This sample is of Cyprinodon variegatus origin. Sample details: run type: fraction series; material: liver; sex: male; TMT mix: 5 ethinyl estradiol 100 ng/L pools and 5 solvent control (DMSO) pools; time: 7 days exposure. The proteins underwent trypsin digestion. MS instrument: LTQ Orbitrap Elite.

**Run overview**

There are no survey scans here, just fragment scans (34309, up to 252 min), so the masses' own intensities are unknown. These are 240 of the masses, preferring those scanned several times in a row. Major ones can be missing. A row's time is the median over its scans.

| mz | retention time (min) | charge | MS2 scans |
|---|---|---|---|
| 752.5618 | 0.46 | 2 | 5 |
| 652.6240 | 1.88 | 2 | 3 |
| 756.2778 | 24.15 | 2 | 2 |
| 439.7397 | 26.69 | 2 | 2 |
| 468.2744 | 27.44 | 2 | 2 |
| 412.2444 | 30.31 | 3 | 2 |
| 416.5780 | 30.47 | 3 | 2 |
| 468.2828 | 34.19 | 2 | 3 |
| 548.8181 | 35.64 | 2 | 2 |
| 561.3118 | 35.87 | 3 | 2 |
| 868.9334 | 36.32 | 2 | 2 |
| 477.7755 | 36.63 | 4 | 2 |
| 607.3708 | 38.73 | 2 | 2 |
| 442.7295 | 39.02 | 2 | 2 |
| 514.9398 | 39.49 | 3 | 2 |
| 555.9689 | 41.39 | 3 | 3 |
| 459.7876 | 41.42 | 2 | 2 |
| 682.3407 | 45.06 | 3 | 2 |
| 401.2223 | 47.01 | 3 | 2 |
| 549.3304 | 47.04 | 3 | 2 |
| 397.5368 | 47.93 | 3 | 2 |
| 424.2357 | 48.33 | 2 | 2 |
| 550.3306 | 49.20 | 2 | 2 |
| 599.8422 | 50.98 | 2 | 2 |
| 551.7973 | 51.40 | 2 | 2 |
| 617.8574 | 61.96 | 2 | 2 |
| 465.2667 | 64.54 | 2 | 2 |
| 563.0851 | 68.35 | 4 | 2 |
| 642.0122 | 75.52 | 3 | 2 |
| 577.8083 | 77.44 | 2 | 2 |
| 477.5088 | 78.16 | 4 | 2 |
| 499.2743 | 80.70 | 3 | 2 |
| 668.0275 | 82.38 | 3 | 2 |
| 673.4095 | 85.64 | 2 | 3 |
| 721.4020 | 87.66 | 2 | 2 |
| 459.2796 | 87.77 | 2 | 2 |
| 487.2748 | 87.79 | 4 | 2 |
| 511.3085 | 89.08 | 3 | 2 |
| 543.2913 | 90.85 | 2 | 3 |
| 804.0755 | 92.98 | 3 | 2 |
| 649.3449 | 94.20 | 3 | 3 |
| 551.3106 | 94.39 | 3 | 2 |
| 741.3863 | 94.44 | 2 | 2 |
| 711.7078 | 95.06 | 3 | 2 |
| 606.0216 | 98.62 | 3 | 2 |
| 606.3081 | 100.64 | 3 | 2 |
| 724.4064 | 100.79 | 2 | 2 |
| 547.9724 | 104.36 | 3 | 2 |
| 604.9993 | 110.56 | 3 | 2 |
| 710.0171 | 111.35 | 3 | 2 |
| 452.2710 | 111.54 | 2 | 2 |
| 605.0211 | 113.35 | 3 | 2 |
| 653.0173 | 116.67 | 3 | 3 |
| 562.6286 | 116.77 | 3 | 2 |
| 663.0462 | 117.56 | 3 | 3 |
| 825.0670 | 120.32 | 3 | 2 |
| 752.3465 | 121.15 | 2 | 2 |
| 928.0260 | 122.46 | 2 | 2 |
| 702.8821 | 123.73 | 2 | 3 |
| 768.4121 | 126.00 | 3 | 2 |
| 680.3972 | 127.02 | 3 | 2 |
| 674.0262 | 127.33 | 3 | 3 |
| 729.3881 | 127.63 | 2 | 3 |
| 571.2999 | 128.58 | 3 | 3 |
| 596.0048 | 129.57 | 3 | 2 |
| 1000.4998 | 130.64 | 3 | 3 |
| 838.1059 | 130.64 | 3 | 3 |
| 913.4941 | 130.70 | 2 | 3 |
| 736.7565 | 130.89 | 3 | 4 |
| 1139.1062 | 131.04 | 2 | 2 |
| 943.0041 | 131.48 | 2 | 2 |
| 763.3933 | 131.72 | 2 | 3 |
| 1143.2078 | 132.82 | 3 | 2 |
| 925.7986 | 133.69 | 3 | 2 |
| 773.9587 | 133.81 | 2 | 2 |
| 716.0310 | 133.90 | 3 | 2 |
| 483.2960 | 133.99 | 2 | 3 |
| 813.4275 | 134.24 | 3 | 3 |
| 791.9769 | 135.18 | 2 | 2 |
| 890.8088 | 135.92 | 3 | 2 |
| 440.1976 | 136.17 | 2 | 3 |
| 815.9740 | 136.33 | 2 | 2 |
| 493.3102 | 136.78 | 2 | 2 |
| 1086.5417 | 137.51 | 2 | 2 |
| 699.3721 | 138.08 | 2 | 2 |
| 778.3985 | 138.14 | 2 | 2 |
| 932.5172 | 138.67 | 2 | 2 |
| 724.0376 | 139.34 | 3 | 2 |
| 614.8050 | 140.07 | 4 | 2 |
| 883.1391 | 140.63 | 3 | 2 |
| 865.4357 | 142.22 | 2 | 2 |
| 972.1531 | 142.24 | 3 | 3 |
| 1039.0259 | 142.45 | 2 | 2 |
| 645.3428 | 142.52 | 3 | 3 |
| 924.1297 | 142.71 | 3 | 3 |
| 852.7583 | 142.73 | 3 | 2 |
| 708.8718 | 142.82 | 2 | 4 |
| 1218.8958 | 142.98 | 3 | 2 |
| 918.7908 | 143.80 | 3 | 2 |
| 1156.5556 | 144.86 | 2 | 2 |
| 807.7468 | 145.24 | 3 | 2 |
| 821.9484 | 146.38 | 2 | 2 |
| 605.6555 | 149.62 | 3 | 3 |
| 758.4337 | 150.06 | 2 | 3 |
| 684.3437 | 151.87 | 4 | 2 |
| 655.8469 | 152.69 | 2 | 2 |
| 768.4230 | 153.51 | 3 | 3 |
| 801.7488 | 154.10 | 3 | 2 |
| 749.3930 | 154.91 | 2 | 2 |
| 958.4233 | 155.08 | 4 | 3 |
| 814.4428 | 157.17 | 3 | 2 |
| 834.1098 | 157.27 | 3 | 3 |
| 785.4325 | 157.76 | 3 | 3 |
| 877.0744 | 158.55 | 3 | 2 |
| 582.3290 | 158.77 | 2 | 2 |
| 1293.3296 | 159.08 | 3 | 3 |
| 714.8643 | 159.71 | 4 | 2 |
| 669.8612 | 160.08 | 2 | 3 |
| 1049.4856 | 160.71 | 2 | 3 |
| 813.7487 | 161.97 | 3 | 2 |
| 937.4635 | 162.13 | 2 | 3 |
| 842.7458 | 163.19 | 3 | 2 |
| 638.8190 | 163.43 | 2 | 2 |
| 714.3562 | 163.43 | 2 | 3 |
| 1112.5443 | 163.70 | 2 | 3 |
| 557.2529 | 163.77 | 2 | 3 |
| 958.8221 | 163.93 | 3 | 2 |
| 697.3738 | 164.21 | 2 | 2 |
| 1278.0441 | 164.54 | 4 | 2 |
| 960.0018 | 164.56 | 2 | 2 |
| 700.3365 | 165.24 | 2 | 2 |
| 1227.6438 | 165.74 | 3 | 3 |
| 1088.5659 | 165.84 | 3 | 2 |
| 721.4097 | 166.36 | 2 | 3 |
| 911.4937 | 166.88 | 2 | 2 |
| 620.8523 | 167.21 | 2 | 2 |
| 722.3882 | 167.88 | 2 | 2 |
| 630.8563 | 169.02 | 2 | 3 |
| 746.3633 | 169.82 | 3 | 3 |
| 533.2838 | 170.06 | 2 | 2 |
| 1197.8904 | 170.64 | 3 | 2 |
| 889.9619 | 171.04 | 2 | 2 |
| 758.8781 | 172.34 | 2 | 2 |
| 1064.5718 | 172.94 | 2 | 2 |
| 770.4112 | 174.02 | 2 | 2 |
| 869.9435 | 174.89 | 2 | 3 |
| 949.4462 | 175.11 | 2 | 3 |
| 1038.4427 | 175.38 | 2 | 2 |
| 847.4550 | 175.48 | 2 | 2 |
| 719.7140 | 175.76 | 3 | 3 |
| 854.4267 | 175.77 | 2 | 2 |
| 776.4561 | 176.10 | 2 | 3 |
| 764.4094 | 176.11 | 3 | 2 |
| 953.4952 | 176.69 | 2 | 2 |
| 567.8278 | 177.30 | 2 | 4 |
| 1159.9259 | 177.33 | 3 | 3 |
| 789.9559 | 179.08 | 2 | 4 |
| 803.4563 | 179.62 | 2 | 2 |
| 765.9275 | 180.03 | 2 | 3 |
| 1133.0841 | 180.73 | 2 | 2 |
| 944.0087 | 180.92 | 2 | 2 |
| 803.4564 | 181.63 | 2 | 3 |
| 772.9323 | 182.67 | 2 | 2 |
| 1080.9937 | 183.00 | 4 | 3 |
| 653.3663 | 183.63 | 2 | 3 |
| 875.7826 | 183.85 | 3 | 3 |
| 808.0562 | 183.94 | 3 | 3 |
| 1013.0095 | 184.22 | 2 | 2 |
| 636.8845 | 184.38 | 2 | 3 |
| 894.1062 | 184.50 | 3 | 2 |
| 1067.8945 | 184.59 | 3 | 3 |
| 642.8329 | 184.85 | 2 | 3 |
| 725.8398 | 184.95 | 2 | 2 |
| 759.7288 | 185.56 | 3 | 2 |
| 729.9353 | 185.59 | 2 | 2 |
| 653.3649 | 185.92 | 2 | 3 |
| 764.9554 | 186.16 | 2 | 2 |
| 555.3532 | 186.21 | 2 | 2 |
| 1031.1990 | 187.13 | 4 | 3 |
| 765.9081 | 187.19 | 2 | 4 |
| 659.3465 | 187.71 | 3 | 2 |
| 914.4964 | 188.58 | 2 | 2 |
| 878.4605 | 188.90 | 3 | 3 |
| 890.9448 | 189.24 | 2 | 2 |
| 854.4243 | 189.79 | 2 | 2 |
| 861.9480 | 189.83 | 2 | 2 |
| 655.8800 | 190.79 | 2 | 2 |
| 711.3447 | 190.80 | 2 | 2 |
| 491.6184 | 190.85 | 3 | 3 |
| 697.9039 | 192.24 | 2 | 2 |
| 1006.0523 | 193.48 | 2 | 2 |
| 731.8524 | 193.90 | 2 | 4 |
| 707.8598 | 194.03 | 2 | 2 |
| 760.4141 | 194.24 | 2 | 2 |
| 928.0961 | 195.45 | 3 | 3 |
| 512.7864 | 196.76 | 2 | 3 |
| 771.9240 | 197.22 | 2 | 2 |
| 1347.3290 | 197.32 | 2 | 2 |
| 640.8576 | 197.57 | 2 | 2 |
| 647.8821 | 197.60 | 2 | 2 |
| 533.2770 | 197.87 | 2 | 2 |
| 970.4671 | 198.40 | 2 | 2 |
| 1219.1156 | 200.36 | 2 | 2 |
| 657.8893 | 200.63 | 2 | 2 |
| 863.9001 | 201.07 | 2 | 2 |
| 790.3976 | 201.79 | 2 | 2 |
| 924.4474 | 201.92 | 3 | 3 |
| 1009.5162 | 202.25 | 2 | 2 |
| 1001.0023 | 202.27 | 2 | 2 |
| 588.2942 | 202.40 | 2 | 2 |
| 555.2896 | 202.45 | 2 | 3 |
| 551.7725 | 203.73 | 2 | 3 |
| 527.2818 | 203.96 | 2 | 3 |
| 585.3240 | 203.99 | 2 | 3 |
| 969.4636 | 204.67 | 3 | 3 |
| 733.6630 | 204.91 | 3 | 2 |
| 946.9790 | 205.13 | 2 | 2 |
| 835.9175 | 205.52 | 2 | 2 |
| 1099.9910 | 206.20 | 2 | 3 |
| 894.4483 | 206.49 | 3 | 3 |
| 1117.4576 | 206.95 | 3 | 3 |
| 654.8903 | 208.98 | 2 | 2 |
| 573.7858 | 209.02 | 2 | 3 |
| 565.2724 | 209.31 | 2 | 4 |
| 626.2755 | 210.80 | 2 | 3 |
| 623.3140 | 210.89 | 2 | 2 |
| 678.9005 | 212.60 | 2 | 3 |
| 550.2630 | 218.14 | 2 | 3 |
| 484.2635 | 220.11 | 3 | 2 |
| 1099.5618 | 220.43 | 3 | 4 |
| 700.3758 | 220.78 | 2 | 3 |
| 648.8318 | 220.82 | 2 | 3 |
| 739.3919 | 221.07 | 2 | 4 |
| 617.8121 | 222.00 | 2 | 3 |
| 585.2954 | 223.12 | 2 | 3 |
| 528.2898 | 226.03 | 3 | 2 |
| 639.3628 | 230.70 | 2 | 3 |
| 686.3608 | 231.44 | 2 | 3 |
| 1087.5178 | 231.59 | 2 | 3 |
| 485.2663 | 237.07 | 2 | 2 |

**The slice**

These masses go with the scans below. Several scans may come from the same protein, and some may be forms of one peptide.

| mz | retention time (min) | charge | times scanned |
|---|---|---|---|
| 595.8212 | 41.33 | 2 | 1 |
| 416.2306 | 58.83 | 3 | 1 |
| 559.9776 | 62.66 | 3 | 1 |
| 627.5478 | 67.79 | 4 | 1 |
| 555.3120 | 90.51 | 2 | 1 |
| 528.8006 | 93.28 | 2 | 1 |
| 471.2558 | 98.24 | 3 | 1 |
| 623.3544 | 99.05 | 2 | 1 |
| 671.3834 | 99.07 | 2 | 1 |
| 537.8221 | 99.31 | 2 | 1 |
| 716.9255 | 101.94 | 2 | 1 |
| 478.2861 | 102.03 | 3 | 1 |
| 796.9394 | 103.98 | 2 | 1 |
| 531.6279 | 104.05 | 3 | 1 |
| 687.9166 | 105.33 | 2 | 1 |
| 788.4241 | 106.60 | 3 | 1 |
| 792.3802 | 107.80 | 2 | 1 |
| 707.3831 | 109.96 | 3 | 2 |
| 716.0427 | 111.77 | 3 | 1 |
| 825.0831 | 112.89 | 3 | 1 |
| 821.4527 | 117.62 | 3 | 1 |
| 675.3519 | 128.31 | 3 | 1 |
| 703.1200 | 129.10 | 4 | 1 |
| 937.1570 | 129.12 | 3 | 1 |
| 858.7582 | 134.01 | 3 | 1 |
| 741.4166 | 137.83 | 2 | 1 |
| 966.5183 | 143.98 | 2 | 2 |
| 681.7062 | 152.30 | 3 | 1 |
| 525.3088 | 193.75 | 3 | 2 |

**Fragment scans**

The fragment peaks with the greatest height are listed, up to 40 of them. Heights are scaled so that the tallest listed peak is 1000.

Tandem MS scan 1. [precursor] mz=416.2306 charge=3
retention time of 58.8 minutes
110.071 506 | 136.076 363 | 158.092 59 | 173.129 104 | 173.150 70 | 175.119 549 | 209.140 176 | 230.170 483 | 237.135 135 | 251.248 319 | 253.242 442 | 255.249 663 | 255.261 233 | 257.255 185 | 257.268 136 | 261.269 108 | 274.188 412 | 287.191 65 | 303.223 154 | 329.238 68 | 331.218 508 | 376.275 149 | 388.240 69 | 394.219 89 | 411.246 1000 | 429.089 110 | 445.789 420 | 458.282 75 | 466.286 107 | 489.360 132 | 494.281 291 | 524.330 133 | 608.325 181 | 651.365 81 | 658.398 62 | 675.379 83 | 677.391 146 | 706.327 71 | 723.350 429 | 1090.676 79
Putative peptide: (+229.16)-TYNDLHVR (99%)
Fragment assignments: y(1) +R at 175.12, y(2) +V at 274.19, y(3) +H at 411.25, y(4) +L at 524.33, b(1) +(+229.16)-T at 331.22, b(2) +Y at 494.28, b(3) +N at 608.33, b(4) +D at 723.35, y(1)-NH3 at 158.09, y(3)-NH3 at 394.22, b(4)-NH3 at 706.33, a(1) at 303.22, a(2) at 466.29, int(HV-CO) at 209.14, int(HV) at 237.14, Imm-H at 110.07, Imm-Y at 136.08, tag ion at 230.17

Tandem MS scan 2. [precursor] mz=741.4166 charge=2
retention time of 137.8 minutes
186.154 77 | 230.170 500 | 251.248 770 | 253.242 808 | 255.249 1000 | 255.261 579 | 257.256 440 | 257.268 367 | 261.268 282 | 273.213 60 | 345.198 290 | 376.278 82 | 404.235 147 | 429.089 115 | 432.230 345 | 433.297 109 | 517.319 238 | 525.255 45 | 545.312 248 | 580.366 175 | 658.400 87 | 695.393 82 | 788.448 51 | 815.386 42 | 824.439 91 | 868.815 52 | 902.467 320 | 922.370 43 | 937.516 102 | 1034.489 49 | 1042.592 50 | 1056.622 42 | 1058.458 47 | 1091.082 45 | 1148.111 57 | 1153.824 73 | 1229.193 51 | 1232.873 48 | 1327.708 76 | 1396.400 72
Putative peptide: (+229.16)-DSILEDFGK(+229.16) (99%)
Fragment assignments: y(1) +K(+229.16) at 376.28, y(2) +G at 433.30, y(3) +F at 580.37, y(4) +D at 695.39, y(5) +E at 824.44, y(6) +L at 937.52, b(1) +(+229.16)-D at 345.20, b(2) +S at 432.23, b(3) +I at 545.31, b(4) +L at 658.40, b(6) +ED at 902.47, a(2) at 404.24, a(3) at 517.32, tag ion at 230.17

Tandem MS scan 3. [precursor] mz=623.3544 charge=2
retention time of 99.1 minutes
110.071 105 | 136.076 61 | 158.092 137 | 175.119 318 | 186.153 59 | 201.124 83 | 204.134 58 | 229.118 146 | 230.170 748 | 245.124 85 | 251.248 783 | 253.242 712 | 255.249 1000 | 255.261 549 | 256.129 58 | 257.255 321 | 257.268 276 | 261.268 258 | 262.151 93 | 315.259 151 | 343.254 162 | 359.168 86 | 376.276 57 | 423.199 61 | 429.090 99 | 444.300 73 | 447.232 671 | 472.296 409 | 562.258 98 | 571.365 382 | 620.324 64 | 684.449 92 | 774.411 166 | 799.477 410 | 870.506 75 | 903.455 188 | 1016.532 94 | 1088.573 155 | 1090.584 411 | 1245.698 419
Putative peptide: (+229.16)-LEVLDANSR (99%)
Fragment assignments: y(1) +R at 175.12, y(2) +S at 262.15, y(4) +AN at 447.23, y(5) +D at 562.26, y(7) +VL at 774.41, y(8) +E at 903.46, b(1) +(+229.16)-L at 343.25, b(2) +E at 472.30, b(3) +V at 571.37, b(4) +L at 684.45, b(5) +D at 799.48, b(6) +A at 870.51, y(1)-NH3 at 158.09, y(2)-NH3 at 245.12, y(3)-NH3 at 359.17, a(1) at 315.26, a(2) at 444.30, parent at 1245.70, tag ion at 230.17

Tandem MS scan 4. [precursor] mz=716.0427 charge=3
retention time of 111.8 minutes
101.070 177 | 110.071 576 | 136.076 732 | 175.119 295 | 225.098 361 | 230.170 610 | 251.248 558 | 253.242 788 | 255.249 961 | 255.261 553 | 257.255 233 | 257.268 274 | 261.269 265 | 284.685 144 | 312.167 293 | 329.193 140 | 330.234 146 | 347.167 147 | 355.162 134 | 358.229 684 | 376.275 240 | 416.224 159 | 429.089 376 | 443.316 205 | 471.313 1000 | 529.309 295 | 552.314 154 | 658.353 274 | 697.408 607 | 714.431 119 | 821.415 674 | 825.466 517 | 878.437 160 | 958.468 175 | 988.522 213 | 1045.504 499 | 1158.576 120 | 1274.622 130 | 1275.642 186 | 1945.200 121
Putative peptide: (+229.16)-QLPEQYISHYEISPGR (99%)
Fragment assignments: y(1) +R at 175.12, y(3) +PG at 329.19, y(4) +S at 416.22, y(5) +I at 529.31, y(6) +E at 658.35, y(7) +Y at 821.42, y(8) +H at 958.47, y(9) +S at 1045.50, b(1) +(+229.16)-Q at 358.23, b(2) +L at 471.31, b(4) +PE at 697.41, b(5) +Q at 825.47, b(6) +Y at 988.52, y(3)-NH3 at 312.17, a(1) at 330.23, a(2) at 443.32, int(SH) at 225.10, int(PEQ) at 355.16, Imm-Q at 101.07, Imm-H at 110.07, Imm-Y at 136.08, tag ion at 230.17

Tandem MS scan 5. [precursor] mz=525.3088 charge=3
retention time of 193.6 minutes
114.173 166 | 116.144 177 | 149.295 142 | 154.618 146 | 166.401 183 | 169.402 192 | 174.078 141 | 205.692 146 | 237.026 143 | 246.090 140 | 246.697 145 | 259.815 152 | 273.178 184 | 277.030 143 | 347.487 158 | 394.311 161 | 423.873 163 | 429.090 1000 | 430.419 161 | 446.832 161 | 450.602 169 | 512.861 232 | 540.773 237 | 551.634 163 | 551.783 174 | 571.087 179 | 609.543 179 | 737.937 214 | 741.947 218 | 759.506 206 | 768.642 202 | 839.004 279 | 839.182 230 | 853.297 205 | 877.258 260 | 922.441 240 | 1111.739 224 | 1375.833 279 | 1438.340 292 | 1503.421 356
Putative peptide: unassigned

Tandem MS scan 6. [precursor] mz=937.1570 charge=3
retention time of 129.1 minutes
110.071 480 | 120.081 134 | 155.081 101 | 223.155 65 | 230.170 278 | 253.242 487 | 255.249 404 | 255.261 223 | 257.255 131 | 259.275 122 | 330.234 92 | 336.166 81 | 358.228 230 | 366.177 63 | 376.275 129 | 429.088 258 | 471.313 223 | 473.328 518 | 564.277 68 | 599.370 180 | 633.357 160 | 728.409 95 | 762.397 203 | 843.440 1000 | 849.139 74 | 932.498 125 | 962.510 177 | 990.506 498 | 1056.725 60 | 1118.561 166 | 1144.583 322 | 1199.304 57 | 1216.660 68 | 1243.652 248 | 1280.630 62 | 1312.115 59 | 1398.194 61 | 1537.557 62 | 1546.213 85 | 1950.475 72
Putative peptide: (+229.16)-QIQEDFPGVPTHLDAAVEC(+57.02)PK(+229.16) (99%)
Fragment assignments: y(1) +K(+229.16) at 376.28, y(2) +P at 473.33, y(3) +C(+57.02) at 633.36, y(4) +E at 762.40, y(6) +AV at 932.50, y(8) +DA at 1118.56, b(1) +(+229.16)-Q at 358.23, b(2) +I at 471.31, b(3) +Q at 599.37, b(4) +E at 728.41, b(5) +D at 843.44, b(6) +F at 990.51, b(8) +PG at 1144.58, b(9) +V at 1243.65, a(1) at 330.23, a(6) at 962.51, int(PG) at 155.08, int(PTH) at 336.17, int(HLD) at 366.18, int(PTHLD) at 564.28, Imm-H at 110.07, Imm-F at 120.08, tag ion at 230.17

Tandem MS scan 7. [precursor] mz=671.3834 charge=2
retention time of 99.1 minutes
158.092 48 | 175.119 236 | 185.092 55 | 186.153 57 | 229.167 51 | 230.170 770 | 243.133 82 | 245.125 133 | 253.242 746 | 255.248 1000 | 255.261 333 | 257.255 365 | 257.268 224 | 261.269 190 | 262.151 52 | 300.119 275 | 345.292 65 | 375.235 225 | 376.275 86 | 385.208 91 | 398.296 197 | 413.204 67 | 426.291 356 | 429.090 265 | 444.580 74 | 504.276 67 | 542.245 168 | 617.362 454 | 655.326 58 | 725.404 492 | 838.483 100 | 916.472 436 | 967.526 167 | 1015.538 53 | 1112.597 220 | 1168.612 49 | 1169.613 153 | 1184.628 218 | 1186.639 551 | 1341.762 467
Putative peptide: (+229.16)-PVPSDIEISR (99%)
Fragment assignments: y(1) +R at 175.12, y(2) +S at 262.15, y(3) +I at 375.24, y(4) +E at 504.28, y(5) +I at 617.36, y(8) +PSD at 916.47, y(9) +V at 1015.54, b(2) +(+229.16)-PV at 426.29, b(5) +PSD at 725.40, b(6) +I at 838.48, b(7) +E at 967.53, y(1)-NH3 at 158.09, y(2)-NH3 at 245.13, a(2) at 398.30, parent at 1341.76, int(PSD) at 300.12, int(PSDI) at 413.20, int(PSDIE) at 542.25, int(PSDIEI) at 655.33, tag ion at 230.17

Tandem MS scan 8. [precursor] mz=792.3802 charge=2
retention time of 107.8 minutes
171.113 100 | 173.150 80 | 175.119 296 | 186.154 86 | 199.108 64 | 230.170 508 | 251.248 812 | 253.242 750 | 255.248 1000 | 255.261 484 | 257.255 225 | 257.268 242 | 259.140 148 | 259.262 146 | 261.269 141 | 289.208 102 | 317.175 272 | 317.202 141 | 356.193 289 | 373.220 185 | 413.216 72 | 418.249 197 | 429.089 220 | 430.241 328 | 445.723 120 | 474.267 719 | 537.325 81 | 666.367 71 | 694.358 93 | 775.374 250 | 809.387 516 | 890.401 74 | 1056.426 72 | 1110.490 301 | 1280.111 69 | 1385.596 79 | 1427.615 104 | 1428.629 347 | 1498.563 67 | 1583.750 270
Putative peptide: (+229.16)-STFEDWDTPTR (99%)
Fragment assignments: y(1) +R at 175.12, y(3) +PT at 373.22, y(4) +T at 474.27, y(6) +WD at 775.37, y(7) +D at 890.40, b(1) +(+229.16)-S at 317.20, b(2) +T at 418.25, b(4) +FE at 694.36, b(5) +D at 809.39, b(7) +WD at 1110.49, y(2)-NH3 at 259.14, y(3)-NH3 at 356.19, a(1) at 289.21, a(3) at 537.33, a(4) at 666.37, parent at 1583.75, tag ion at 230.17

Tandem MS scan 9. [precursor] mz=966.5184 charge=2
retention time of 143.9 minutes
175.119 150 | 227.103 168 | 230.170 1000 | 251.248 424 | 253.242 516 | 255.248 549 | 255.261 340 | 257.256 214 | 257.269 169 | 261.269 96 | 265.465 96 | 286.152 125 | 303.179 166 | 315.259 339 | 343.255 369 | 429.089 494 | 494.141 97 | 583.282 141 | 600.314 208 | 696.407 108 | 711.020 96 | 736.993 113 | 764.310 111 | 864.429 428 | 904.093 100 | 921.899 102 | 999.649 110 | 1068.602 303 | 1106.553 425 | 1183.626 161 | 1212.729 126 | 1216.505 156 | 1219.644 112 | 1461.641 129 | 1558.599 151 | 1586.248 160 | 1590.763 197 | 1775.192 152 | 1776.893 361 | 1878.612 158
Putative peptide: (+229.16)-IYGADDIELLPEAQR (99%)
Fragment assignments: y(1) +R at 175.12, y(2) +Q at 303.18, y(5) +PEA at 600.31, y(9) at 1068.60, y(10) +D at 1183.63, b(1) +(+229.16)-I at 343.26, b(6) at 864.43, b(8) +IE at 1106.55, b(9) +L at 1219.64, y(2)-NH3 at 286.15, y(5)-NH3 at 583.28, a(1) at 315.26, tag ion at 230.17

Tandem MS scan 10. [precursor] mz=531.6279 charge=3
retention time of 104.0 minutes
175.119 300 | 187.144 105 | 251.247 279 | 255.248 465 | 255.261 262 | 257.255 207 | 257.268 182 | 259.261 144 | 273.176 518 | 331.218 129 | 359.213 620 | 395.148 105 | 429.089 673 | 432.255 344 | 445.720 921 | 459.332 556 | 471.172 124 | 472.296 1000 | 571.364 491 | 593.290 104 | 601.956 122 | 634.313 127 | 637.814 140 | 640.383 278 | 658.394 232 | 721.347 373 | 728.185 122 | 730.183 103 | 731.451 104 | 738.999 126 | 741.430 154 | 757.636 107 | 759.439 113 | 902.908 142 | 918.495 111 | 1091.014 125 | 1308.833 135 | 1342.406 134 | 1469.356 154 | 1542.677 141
Putative peptide: (+229.16)-ELVSTLSSDSAVR (99%)
Fragment assignments: y(1) +R at 175.12, y(4) +SAV at 432.26, y(6) +SD at 634.31, y(7) +S at 721.35, b(1) +(+229.16)-E at 359.21, b(2) +L at 472.30, b(3) +V at 571.36, b(4) +S at 658.39, b(5) +T at 759.44, b(4)-H2O at 640.38, b(5)-H2O at 741.43, a(1) at 331.22, a(5) at 731.45

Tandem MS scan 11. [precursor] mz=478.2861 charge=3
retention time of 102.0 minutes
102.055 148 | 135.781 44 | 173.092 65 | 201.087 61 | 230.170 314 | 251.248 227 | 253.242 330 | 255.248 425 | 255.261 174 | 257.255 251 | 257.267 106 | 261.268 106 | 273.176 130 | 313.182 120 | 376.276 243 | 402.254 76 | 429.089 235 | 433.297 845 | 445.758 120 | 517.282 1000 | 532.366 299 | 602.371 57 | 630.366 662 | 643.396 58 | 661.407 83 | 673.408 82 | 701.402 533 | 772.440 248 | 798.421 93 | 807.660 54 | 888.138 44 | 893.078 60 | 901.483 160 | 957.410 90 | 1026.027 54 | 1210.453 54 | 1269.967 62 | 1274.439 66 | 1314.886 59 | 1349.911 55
Putative peptide: (+229.16)-TADLAAEVGK(+229.16) (99%)
Fragment assignments: y(1) +K(+229.16) at 376.28, y(2) +G at 433.30, y(3) +V at 532.37, y(4) +E at 661.41, b(2) +(+229.16)-TA at 402.25, b(3) +D at 517.28, b(4) +L at 630.37, b(5) +A at 701.40, b(6) +A at 772.44, b(7) +E at 901.48, y(4)-H2O at 643.40, a(4) at 602.37, a(5) at 673.41, int(AE-CO) at 173.09, int(AE) at 201.09, Imm-E at 102.06, tag ion at 230.17

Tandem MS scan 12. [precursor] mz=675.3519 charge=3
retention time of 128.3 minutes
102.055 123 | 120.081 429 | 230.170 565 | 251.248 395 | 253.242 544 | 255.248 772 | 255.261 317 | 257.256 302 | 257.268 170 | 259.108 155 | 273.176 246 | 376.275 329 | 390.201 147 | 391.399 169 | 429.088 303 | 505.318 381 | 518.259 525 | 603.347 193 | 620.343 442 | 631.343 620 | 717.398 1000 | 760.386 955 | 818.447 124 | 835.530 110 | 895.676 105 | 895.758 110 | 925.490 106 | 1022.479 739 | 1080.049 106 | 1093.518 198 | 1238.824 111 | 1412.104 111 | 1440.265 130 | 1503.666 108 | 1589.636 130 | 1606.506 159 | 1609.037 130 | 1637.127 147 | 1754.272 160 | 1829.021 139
Putative peptide: (+229.16)-C(+57.02)AGIEFDAITPDEK(+229.16) (99%)
Fragment assignments: y(1) +K(+229.16) at 376.28, y(2) +E at 505.32, y(3) +D at 620.34, y(4) +P at 717.40, y(5) +T at 818.45, b(1) +(+229.16)-C(+57.02) at 390.20, b(3) +AG at 518.26, b(4) +I at 631.34, b(5) +E at 760.39, b(7) +FD at 1022.48, b(8) +A at 1093.52, a(4) at 603.35, Imm-E at 102.06, Imm-F at 120.08, tag ion at 230.17

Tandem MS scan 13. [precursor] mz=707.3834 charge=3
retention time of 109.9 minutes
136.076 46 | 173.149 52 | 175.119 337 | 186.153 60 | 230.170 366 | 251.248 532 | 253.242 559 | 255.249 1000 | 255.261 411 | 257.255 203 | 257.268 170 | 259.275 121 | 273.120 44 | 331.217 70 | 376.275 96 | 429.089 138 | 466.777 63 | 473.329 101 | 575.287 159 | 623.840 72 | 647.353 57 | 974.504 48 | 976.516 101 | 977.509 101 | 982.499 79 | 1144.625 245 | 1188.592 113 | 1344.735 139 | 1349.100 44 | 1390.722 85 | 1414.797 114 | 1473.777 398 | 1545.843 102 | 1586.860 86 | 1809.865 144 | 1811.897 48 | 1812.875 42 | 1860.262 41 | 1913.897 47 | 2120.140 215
Putative peptide: (+229.16)-TEDK(+229.16)PDTVELMIDR (99%)
Fragment assignments: y(1) +R at 175.12, y(5) at 647.35, y(8) +TVE at 976.52, y(10) +PD at 1188.59, y(11) +K(+229.16) at 1545.84, b(1) +(+229.16)-T at 331.22, b(3) +ED at 575.29, b(4)(2+) +K(+229.16) at 466.78, b(6) +PD at 1144.63, b(8) +TV at 1344.74, b(9) +E at 1473.78, b(10) +L at 1586.86, y(2)-NH3 at 273.12, parent at 2120.14, tag ion at 230.17

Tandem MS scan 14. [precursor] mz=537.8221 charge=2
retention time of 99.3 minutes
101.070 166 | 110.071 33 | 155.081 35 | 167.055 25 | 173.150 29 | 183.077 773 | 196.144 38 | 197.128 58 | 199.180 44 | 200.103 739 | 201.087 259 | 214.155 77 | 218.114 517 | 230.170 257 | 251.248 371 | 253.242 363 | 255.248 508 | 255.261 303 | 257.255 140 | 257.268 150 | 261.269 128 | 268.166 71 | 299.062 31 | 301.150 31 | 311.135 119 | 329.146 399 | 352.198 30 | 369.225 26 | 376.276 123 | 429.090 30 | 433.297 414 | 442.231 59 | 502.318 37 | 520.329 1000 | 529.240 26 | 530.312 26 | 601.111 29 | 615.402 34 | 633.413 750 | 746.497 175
Putative peptide: (+42.01)-SAQIISGK(+229.16) (99%)
Fragment assignments: y(1) +K(+229.16) at 376.28, y(2) +G at 433.30, y(3) +S at 520.33, y(4) +I at 633.41, y(5) +I at 746.50, b(2) +(+42.01)-SA at 201.09, b(3) +Q at 329.15, b(4) +I at 442.23, y(3)-H2O at 502.32, y(4)-H2O at 615.40, b(2)-H2O at 183.08, b(3)-H2O at 311.14, a(3) at 301.15, int(AQ) at 200.10, Imm-Q at 101.07, tag ion at 230.17

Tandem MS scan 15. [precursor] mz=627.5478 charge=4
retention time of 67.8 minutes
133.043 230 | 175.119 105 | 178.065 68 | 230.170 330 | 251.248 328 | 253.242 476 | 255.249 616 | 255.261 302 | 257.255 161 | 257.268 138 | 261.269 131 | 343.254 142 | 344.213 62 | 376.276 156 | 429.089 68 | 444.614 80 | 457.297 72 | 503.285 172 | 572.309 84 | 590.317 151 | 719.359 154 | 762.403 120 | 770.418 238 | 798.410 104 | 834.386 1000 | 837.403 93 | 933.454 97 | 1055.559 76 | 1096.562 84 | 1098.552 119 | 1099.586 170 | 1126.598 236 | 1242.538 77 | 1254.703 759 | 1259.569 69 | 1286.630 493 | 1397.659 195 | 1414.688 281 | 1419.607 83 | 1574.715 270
Putative peptide: (+229.16)-LC(+57.02)SEDVC(+57.02)QC(+57.02)AERPC(+57.02)HK(+229.16) (99%)
Fragment assignments: y(1) +K(+229.16) at 376.28, y(4) +PC(+57.02)H at 770.42, y(6) +ER at 1055.56, y(7) +A at 1126.60, y(8) +C(+57.02) at 1286.63, y(9) +Q at 1414.69, y(10) +C(+57.02) at 1574.72, y(11)(2+) +V at 837.40, b(1) +(+229.16)-L at 343.25, b(2) +C(+57.02) at 503.29, b(3) +S at 590.32, b(4) +E at 719.36, b(5) +D at 834.39, b(6) +V at 933.45, y(9)-NH3 at 1397.66, b(3)-H2O at 572.31, Imm-C(cam) at 133.04, tag ion at 230.17

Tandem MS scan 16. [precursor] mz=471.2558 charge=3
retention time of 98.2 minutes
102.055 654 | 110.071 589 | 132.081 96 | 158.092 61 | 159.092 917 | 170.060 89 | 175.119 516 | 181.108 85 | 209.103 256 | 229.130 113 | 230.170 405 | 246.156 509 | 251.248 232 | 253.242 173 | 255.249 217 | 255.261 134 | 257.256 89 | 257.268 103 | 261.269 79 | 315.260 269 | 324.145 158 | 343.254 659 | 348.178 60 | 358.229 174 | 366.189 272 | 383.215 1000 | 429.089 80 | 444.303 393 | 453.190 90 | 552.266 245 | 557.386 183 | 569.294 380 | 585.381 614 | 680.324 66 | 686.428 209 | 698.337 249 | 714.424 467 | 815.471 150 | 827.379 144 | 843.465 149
Putative peptide: (+229.16)-LELEEWHAR (99%)
Fragment assignments: y(1) +R at 175.12, y(2) +A at 246.16, y(3) +H at 383.22, y(4) +W at 569.29, y(5) +E at 698.34, y(6) +E at 827.38, b(1) +(+229.16)-L at 343.25, b(3) +EL at 585.38, b(4) +E at 714.42, b(5) +E at 843.47, y(1)-NH3 at 158.09, y(2)-NH3 at 229.13, y(3)-NH3 at 366.19, y(4)-NH3 at 552.27, y(5)-H2O at 680.32, a(1) at 315.26, a(2) at 444.30, a(3) at 557.39, a(4) at 686.43, a(5) at 815.47, int(HA-CO) at 181.11, int(HA) at 209.10, int(WH) at 324.15, int(EWH) at 453.19, Imm-E at 102.06, Imm-H at 110.07, Imm-W at 159.09, tag ion at 230.17

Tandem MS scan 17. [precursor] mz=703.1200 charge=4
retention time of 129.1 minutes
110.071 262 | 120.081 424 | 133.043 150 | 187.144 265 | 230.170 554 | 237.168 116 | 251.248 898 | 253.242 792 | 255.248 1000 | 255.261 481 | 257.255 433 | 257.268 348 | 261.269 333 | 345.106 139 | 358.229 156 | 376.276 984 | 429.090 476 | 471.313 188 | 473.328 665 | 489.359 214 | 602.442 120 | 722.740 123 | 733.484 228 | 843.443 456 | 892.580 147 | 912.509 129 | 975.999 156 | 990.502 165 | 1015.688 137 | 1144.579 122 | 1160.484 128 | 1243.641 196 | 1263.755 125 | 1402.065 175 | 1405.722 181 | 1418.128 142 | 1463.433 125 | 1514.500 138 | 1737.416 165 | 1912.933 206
The same neutral mass as scan 6, in a different charge state and at about the same time. Shared peaks include scan 6's b(1), b(2), b(5), b(6), b(8), b(9), y(1) and y(2).
Putative peptide: (+229.16)-QIQEDFPGVPTHLDAAVEC(+57.02)PK(+229.16) (90%)
Fragment assignments: y(1) +K(+229.16) at 376.28, y(2) +P at 473.33, y(2)(2+) at 237.17, b(1) +(+229.16)-Q at 358.23, b(2) +I at 471.31, b(5) +QED at 843.44, b(6) +F at 990.50, b(8) +PG at 1144.58, b(9) +V at 1243.64, Imm-H at 110.07, Imm-F at 120.08, Imm-C(cam) at 133.04, tag ion at 230.17

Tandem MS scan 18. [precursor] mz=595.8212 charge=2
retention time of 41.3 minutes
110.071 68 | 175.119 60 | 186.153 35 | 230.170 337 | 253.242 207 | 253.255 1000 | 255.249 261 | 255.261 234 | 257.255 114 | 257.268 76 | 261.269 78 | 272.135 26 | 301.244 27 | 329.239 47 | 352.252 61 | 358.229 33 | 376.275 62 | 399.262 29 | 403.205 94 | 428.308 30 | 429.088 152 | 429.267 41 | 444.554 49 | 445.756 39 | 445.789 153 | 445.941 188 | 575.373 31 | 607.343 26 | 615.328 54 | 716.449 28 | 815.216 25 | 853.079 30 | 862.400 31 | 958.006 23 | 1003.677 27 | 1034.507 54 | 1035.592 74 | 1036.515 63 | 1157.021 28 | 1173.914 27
Putative peptide: (+229.16)-VVTSGDNNR (60%); or another sequence or form (40%)
Fragment assignments: y(1) +R at 175.12, y(3) +NN at 403.21, y(8) at 862.40, b(1) +(+229.16)-V at 329.24, b(2) +V at 428.31, y(2)-NH3 at 272.14, a(1) at 301.24, tag ion at 230.17

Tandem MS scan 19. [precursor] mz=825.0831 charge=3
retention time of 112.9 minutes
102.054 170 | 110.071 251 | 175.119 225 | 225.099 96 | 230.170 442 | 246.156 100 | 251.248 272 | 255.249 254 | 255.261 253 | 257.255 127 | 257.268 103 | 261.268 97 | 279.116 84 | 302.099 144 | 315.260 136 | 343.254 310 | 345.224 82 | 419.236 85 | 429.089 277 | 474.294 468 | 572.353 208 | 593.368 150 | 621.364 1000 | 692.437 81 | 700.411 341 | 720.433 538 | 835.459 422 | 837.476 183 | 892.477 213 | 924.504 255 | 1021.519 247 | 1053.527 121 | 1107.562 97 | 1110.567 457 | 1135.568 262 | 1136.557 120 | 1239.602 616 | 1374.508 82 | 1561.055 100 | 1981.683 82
Putative peptide: (+229.16)-LMFVN(+0.98)GENVEGESHQQVVAR (99%)
Fragment assignments: y(1) +R at 175.12, y(2) +A at 246.16, y(3) +V at 345.22, y(5) +QV at 572.35, y(6) +Q at 700.41, y(7) +H at 837.48, y(7)(2+) at 419.24, y(8) +S at 924.50, y(10) +GE at 1110.57, y(11) +E at 1239.60, b(1) +(+229.16)-L at 343.25, b(2) +M at 474.29, b(3) +F at 621.36, b(4) +V at 720.43, b(5) +N(+0.98) at 835.46, b(6) +G at 892.48, b(7) +E at 1021.52, b(8) +N at 1135.57, a(1) at 315.26, a(3) at 593.37, a(4) at 692.44, int(SH) at 225.10, int(MF) at 279.12, int(N(+0.98)GE) at 302.10, Imm-E at 102.05, Imm-H at 110.07, tag ion at 230.17

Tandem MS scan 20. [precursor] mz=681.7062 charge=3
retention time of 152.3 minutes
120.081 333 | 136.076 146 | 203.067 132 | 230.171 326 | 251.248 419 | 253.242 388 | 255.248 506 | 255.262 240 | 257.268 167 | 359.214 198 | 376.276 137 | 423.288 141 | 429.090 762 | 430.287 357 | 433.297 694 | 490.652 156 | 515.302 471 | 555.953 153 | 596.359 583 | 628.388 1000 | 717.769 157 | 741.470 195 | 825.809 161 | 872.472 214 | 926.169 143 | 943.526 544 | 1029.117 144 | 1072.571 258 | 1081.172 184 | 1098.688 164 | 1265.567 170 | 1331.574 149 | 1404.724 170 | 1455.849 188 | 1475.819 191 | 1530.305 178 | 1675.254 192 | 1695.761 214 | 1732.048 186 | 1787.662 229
Putative peptide: (+229.16)-EVGLLSDEVEFYGK(+229.16) (99%)
Fragment assignments: y(1) +K(+229.16) at 376.28, y(2) +G at 433.30, y(3) +Y at 596.36, y(5) +EF at 872.47, b(1) +(+229.16)-E at 359.21, b(3) +VG at 515.30, b(4) +L at 628.39, b(5) +L at 741.47, b(7) +SD at 943.53, b(8) +E at 1072.57, a(2) at 430.29, int(SD) at 203.07, Imm-F at 120.08, Imm-Y at 136.08, tag ion at 230.17

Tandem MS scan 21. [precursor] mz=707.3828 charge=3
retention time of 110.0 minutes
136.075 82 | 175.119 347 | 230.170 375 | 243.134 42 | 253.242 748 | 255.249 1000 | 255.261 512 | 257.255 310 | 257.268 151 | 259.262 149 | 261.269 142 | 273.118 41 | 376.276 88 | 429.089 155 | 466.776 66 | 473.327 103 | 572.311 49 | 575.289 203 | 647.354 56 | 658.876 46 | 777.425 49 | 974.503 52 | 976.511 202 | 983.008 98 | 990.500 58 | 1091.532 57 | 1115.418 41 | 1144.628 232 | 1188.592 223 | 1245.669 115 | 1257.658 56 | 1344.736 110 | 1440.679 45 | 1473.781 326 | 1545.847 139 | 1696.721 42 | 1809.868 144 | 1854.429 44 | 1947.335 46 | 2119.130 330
Same precursor as scan 13 and at about the same time. The peaks in common include that scan's b(6), b(8), b(9), y(1), y(5), y(8), y(10) and y(11).
Putative peptide: (+229.16)-TEDK(+229.16)PDTVELMIDR (99%)
Fragment assignments: y(1) +R at 175.12, y(5) at 647.35, y(8) +TVE at 976.51, y(9) +D at 1091.53, y(10) +P at 1188.59, y(11) +K(+229.16) at 1545.85, b(3) +(+229.16)-TED at 575.29, b(4)(2+) +K(+229.16) at 466.78, b(6) +PD at 1144.63, b(7) +T at 1245.67, b(8) +V at 1344.74, b(9) +E at 1473.78, y(2)-NH3 at 273.12, tag ion at 230.17

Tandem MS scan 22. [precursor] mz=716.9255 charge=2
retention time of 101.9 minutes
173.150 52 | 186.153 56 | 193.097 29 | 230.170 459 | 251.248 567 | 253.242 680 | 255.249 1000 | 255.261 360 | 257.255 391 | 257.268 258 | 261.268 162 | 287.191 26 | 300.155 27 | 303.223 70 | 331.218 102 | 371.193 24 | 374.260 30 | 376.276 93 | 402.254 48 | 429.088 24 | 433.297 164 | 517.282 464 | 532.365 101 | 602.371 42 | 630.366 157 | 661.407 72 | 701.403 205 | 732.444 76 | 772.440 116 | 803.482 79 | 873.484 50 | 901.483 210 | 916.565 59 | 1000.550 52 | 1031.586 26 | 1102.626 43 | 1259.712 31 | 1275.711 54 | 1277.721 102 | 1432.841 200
The same neutral mass as scan 11, in a different charge state and at about the same time. Recurring here: that scan's b(4), b(5), b(6), b(7), y(1), y(2), y(3) and y(4).
Putative peptide: (+229.16)-TADLAAEVGK(+229.16) (99%)
Fragment assignments: y(1) +K(+229.16) at 376.28, y(2) +G at 433.30, y(3) +V at 532.37, y(4) +E at 661.41, y(5) +A at 732.44, y(6) +A at 803.48, y(7) +L at 916.57, y(8) +D at 1031.59, y(9) +A at 1102.63, b(1) +(+229.16)-T at 331.22, b(2) +A at 402.25, b(3) +D at 517.28, b(4) +L at 630.37, b(5) +A at 701.40, b(6) +A at 772.44, b(7) +E at 901.48, b(8) +V at 1000.55, a(1) at 303.22, a(2) at 374.26, a(4) at 602.37, a(7) at 873.48, parent at 1432.84, int(ADL) at 300.16, int(ADLA) at 371.19, tag ion at 230.17

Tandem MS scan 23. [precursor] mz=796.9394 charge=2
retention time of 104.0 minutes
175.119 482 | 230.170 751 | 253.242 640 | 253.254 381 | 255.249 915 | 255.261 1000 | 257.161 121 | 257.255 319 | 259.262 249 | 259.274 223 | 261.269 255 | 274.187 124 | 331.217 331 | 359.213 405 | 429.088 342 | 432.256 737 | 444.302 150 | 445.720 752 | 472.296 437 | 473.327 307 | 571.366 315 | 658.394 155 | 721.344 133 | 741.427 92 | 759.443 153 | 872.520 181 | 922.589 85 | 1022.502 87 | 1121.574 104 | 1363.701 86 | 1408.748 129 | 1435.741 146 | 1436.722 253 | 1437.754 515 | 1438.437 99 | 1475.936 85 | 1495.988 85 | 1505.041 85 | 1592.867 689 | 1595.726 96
Same neutral mass as scan 10, in a different charge state and at about the same time. The peaks in common include scan 10's b(1), b(2), b(3), b(4), b(5), y(1), y(4) and y(7).
Putative peptide: (+229.16)-ELVSTLSSDSAVR (99%)
Fragment assignments: y(1) +R at 175.12, y(2) +V at 274.19, y(4) +SA at 432.26, y(7) +SSD at 721.34, y(10) +STL at 1022.50, y(11) +V at 1121.57, b(1) +(+229.16)-E at 359.21, b(2) +L at 472.30, b(3) +V at 571.37, b(4) +S at 658.39, b(5) +T at 759.44, b(6) +L at 872.52, y(2)-NH3 at 257.16, b(5)-H2O at 741.43, a(1) at 331.22, a(2) at 444.30, parent at 1592.87, tag ion at 230.17

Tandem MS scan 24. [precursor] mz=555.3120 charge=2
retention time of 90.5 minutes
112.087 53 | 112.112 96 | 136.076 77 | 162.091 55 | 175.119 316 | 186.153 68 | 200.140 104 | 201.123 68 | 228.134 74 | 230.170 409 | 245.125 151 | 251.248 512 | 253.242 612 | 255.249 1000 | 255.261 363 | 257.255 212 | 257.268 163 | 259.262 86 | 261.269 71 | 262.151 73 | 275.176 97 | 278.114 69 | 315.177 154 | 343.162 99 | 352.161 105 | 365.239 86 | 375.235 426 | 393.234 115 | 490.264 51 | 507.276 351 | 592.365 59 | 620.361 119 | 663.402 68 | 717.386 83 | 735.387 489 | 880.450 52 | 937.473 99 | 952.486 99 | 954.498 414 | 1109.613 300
Putative peptide: (+229.16)-YNIDLSR (99%)
Fragment assignments: y(1) +R at 175.12, y(2) +S at 262.15, y(3) +L at 375.24, y(4) +D at 490.26, y(6) +NI at 717.39, b(1) +(+229.16)-Y at 393.23, b(2) +N at 507.28, b(3) +I at 620.36, b(4) +D at 735.39, y(2)-NH3 at 245.13, a(1) at 365.24, a(3) at 592.37, parent at 1109.61, int(NID) at 343.16, Imm-R-NH3 at 112.09, Imm-Y at 136.08, tag ion at 230.17

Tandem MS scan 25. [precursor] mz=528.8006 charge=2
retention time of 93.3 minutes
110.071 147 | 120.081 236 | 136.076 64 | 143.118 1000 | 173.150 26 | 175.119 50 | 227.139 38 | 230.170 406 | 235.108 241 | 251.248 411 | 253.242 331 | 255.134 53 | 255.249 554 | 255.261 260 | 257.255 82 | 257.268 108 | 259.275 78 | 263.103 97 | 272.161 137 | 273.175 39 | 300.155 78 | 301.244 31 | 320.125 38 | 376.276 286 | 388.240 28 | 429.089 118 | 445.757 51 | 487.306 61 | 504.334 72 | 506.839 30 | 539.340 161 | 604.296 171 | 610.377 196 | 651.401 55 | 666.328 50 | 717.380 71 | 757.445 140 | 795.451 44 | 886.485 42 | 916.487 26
Putative peptide: no reliable match

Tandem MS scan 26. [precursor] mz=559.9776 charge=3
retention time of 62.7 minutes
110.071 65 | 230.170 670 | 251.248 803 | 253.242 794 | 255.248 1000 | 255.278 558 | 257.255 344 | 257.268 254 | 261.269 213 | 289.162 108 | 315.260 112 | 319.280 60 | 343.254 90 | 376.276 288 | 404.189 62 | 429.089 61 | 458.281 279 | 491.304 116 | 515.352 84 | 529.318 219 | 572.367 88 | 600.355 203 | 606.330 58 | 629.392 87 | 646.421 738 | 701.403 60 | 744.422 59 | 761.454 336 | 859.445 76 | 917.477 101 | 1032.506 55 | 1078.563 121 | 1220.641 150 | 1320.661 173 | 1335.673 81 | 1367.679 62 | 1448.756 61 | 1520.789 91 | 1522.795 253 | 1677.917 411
Putative peptide: (+229.16)-LDAATTDDGGRK(+229.16) (99%)
Fragment assignments: y(1) +K(+229.16) at 376.28, y(4) +GGR at 646.42, y(8) at 1078.56, y(10) +AA at 1220.64, y(11) +D at 1335.67, b(1) +(+229.16)-L at 343.25, b(2) +D at 458.28, b(3) +A at 529.32, b(4) +A at 600.36, b(5) +T at 701.40, b(7) +TD at 917.48, b(8) +D at 1032.51, y(2)-NH3 at 515.35, y(3)-NH3 at 572.37, y(4)-NH3 at 629.39, y(5)-NH3 at 744.42, y(6)-NH3 at 859.45, a(1) at 315.26, parent at 1677.92, tag ion at 230.17

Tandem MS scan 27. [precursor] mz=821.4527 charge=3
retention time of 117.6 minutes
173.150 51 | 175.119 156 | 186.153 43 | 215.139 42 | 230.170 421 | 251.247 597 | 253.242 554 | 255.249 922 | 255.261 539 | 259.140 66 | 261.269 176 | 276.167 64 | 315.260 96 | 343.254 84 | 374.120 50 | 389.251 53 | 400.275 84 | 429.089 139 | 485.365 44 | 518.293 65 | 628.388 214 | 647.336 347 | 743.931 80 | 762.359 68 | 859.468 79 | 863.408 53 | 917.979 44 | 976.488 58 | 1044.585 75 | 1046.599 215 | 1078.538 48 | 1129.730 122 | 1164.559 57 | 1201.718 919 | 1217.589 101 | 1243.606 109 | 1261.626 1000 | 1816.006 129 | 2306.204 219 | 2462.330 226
Putative peptide: (+229.16)-LGIDK(+229.16)TDPSTLTDEEITR (99%)
Fragment assignments: y(1) +R at 175.12, y(2) +T at 276.17, y(3) +I at 389.25, y(4) +E at 518.29, y(5) +E at 647.34, y(6) +D at 762.36, y(7) +T at 863.41, y(8) +L at 976.49, y(11) +PST at 1261.63, y(14)(2+) +K(+229.16)TD at 917.98, b(1) +(+229.16)-L at 343.25, b(2) +G at 400.28, b(4) +ID at 628.39, b(7) +K(+229.16)TD at 1201.72, b(10)(2+) +PST at 743.93, b(13) +LTD at 1816.01, y(2)-NH3 at 259.14, y(11)-H2O at 1243.61, a(1) at 315.26, a(3) at 485.37, parent at 2462.33, int(TL) at 215.14, int(DEE) at 374.12, tag ion at 230.17

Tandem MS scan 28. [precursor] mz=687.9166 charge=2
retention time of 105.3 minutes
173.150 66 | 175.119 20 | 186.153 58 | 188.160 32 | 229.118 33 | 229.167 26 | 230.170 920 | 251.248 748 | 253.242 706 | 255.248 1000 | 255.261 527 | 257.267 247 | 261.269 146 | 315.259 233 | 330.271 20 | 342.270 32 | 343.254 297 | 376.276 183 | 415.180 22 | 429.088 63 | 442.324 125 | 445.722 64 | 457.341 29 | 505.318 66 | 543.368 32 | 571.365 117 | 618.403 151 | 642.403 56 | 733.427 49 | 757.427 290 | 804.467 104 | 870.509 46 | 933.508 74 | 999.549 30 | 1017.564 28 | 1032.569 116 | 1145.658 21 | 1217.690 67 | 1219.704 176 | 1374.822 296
Putative peptide: (+229.16)-IVEADLEK(+229.16) (99%)
Fragment assignments: y(1) +K(+229.16) at 376.28, y(2) +E at 505.32, y(3) +L at 618.40, y(4) +D at 733.43, y(5) +A at 804.47, y(6) +E at 933.51, y(7) +V at 1032.57, b(1) +(+229.16)-I at 343.25, b(2) +V at 442.32, b(3) +E at 571.37, b(4) +A at 642.40, b(5) +D at 757.43, b(6) +L at 870.51, b(7) +E at 999.55, a(1) at 315.26, a(3) at 543.37, parent at 1374.82, int(VEAD) at 415.18, tag ion at 230.17

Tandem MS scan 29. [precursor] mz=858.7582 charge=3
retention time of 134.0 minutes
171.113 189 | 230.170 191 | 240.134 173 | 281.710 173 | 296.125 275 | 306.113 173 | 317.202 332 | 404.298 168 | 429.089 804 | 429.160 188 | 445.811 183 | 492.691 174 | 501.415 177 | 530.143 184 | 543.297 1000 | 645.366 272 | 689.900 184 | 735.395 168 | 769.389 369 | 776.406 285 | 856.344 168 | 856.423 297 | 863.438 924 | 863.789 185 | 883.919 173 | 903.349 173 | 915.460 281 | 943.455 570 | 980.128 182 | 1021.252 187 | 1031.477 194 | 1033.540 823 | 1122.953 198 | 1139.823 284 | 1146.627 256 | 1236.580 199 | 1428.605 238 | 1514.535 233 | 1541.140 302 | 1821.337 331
Putative peptide: (+229.16)-SPEPESSPTDDGLGLSMSLAQAR (90%)
Fragment assignments: y(6) at 645.37, y(7) +M at 776.41, y(8) +S at 863.44, y(10) +GL at 1033.54, y(11) +L at 1146.63, b(1) +(+229.16)-S at 317.20, b(3) +PE at 543.30, b(5) +PE at 769.39, b(6) +S at 856.42, b(7) +S at 943.46, a(7) at 915.46, int(GL) at 171.11, int(SMS) at 306.11, int(PTDD) at 429.16, tag ion at 230.17

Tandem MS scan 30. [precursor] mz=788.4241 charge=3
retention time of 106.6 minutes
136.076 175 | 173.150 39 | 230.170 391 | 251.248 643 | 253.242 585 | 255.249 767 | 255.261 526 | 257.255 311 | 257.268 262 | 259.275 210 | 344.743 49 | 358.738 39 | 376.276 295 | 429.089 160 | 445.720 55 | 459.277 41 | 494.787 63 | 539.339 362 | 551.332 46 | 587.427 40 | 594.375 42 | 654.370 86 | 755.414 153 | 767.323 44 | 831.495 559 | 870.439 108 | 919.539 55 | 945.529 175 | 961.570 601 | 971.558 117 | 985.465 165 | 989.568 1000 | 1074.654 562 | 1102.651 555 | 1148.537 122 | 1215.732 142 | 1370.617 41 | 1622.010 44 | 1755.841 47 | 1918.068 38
Putative peptide: (+229.16)-K(+229.16)EDGTLLYDDTDYK(+229.16) (99%)
Fragment assignments: y(1) +K(+229.16) at 376.28, y(2) +Y at 539.34, y(3) +D at 654.37, y(4) +T at 755.41, y(5) +D at 870.44, y(6) +D at 985.47, y(7) +Y at 1148.54, b(1) +(+229.16)-K(+229.16) at 587.43, b(2)(2+) +E at 358.74, b(3) +D at 831.50, b(5) +GT at 989.57, b(6) +L at 1102.65, b(7) +L at 1215.73, b(5)-H2O at 971.56, a(5) at 961.57, a(6) at 1074.65, Imm-Y at 136.08, tag ion at 230.17

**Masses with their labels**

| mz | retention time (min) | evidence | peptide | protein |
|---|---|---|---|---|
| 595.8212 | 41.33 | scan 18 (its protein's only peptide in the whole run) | (+229.16)-VVTSGDNNR (uncertain) | Phospholipase A2, group XV (A0A3Q2ECY5), if the peptide is right (rests on one peptide) |
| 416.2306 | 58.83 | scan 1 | (+229.16)-TYNDLHVR | Complement C4B (Chido/Rodgers blood group) (A0A3Q2CNM6) |
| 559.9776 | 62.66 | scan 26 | (+229.16)-LDAATTDDGGRK(+229.16) | Hemopexin (A0A3Q2CMJ7) |
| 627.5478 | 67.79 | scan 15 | (+229.16)-LC(+57.02)SEDVC(+57.02)QC(+57.02)AERPC(+57.02)HK(+229.16) | Complement C4B (Chido/Rodgers blood group) (A0A3Q2CNM6) |
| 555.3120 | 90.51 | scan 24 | (+229.16)-YNIDLSR | Complement C4B (Chido/Rodgers blood group) (A0A3Q2CNM6) |
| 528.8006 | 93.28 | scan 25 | unlabelled | - |
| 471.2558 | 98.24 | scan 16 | (+229.16)-LELEEWHAR | Clathrin light chain (A0A3Q2G3M1) |
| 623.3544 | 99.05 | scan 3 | (+229.16)-LEVLDANSR | Clathrin light chain (A0A3Q2G3M1) |
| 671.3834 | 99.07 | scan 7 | (+229.16)-PVPSDIEISR | C-1-tetrahydrofolate synthase, cytoplasmic (A0A3Q2CY29) |
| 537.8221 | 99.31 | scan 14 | (+42.01)-SAQIISGK(+229.16) | C-1-tetrahydrofolate synthase, cytoplasmic (A0A3Q2CY29) |
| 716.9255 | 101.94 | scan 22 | (+229.16)-TADLAAEVGK(+229.16) | C-1-tetrahydrofolate synthase, cytoplasmic (A0A3Q2CY29) |
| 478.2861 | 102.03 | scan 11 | (+229.16)-TADLAAEVGK(+229.16) | C-1-tetrahydrofolate synthase, cytoplasmic (A0A3Q2CY29) |
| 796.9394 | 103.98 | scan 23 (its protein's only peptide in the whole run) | (+229.16)-ELVSTLSSDSAVR | Enoyl CoA hydratase domain containing 2 (A0A3Q2DEJ4) (rests on one peptide) |
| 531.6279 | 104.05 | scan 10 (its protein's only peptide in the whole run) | (+229.16)-ELVSTLSSDSAVR | Enoyl CoA hydratase domain containing 2 (A0A3Q2DEJ4) (rests on one peptide) |
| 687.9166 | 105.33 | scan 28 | (+229.16)-IVEADLEK(+229.16) | Complement C4B (Chido/Rodgers blood group) (A0A3Q2CNM6) |
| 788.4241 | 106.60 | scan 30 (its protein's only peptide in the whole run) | (+229.16)-K(+229.16)EDGTLLYDDTDYK(+229.16) | alcohol dehydrogenase (NADP(+)) (A0A3Q2CG69) (rests on one peptide) |
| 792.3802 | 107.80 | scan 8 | (+229.16)-STFEDWDTPTR | Complement C4B (Chido/Rodgers blood group) (A0A3Q2CNM6) |
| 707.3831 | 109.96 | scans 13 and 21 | (+229.16)-TEDK(+229.16)PDTVELMIDR | Complement C4B (Chido/Rodgers blood group) (A0A3Q2CNM6) |
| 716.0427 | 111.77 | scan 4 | (+229.16)-QLPEQYISHYEISPGR | Complement C4B (Chido/Rodgers blood group) (A0A3Q2CNM6) |
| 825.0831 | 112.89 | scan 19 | (+229.16)-LMFVN(+0.98)GENVEGESHQQVVAR | Na(+)/H(+) exchange regulatory cofactor NHE-RF (A0A3Q2GJW4) |
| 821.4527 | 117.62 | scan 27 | (+229.16)-LGIDK(+229.16)TDPSTLTDEEITR | C-1-tetrahydrofolate synthase, cytoplasmic (A0A3Q2CY29) |
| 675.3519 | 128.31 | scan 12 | (+229.16)-C(+57.02)AGIEFDAITPDEK(+229.16) | Hemopexin (A0A3Q2CMJ7) |
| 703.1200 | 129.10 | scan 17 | (+229.16)-QIQEDFPGVPTHLDAAVEC(+57.02)PK(+229.16) | Hemopexin (A0A3Q2CMJ7) |
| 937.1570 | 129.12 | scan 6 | (+229.16)-QIQEDFPGVPTHLDAAVEC(+57.02)PK(+229.16) | Hemopexin (A0A3Q2CMJ7) |
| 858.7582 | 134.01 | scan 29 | (+229.16)-SPEPESSPTDDGLGLSMSLAQAR | Na(+)/H(+) exchange regulatory cofactor NHE-RF (A0A3Q2GJW4) |
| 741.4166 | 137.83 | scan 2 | (+229.16)-DSILEDFGK(+229.16) | Heterogeneous nuclear ribonucleoprotein R (A0A3Q2D9Q3) |
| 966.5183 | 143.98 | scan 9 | (+229.16)-IYGADDIELLPEAQR | C-1-tetrahydrofolate synthase, cytoplasmic (A0A3Q2CY29) |
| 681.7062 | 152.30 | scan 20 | (+229.16)-EVGLLSDEVEFYGK(+229.16) | C-1-tetrahydrofolate synthase, cytoplasmic (A0A3Q2CY29) |
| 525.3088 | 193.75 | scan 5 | unlabelled | - |

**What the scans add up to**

- Scans 1, 4, 8, 13, 15, 21, 24 and 28: 7 peptides of Complement C4B (Chido/Rodgers blood group) (A0A3Q2CNM6). These scans cover residues 80-93, 352-358, 1302-1309, 1385-1395, 1450-1465, 1526-1541 and 1599-1606 of its 1690 residues.
- Scans 3 and 16: 2 peptides of Clathrin light chain (A0A3Q2G3M1). These scans cover residues 105-113 and 125-133 of its 232 residues.
- Scans 6, 12, 17 and 26: 3 peptides of Hemopexin (A0A3Q2CMJ7). These scans cover residues 41-54, 128-148 and 247-258 of its 430 residues.
- Scans 7, 9, 11, 14, 20, 22 and 27: 6 peptides of C-1-tetrahydrofolate synthase, cytoplasmic (A0A3Q2CY29). These scans cover residues 2-9, 198-207, 314-323, 336-349, 499-516 and 832-846 of its 934 residues.
- Scans 19 and 29: 2 peptides of Na(+)/H(+) exchange regulatory cofactor NHE-RF (A0A3Q2GJW4). These scans cover residues 53-72 and 312-334 of its 361 residues.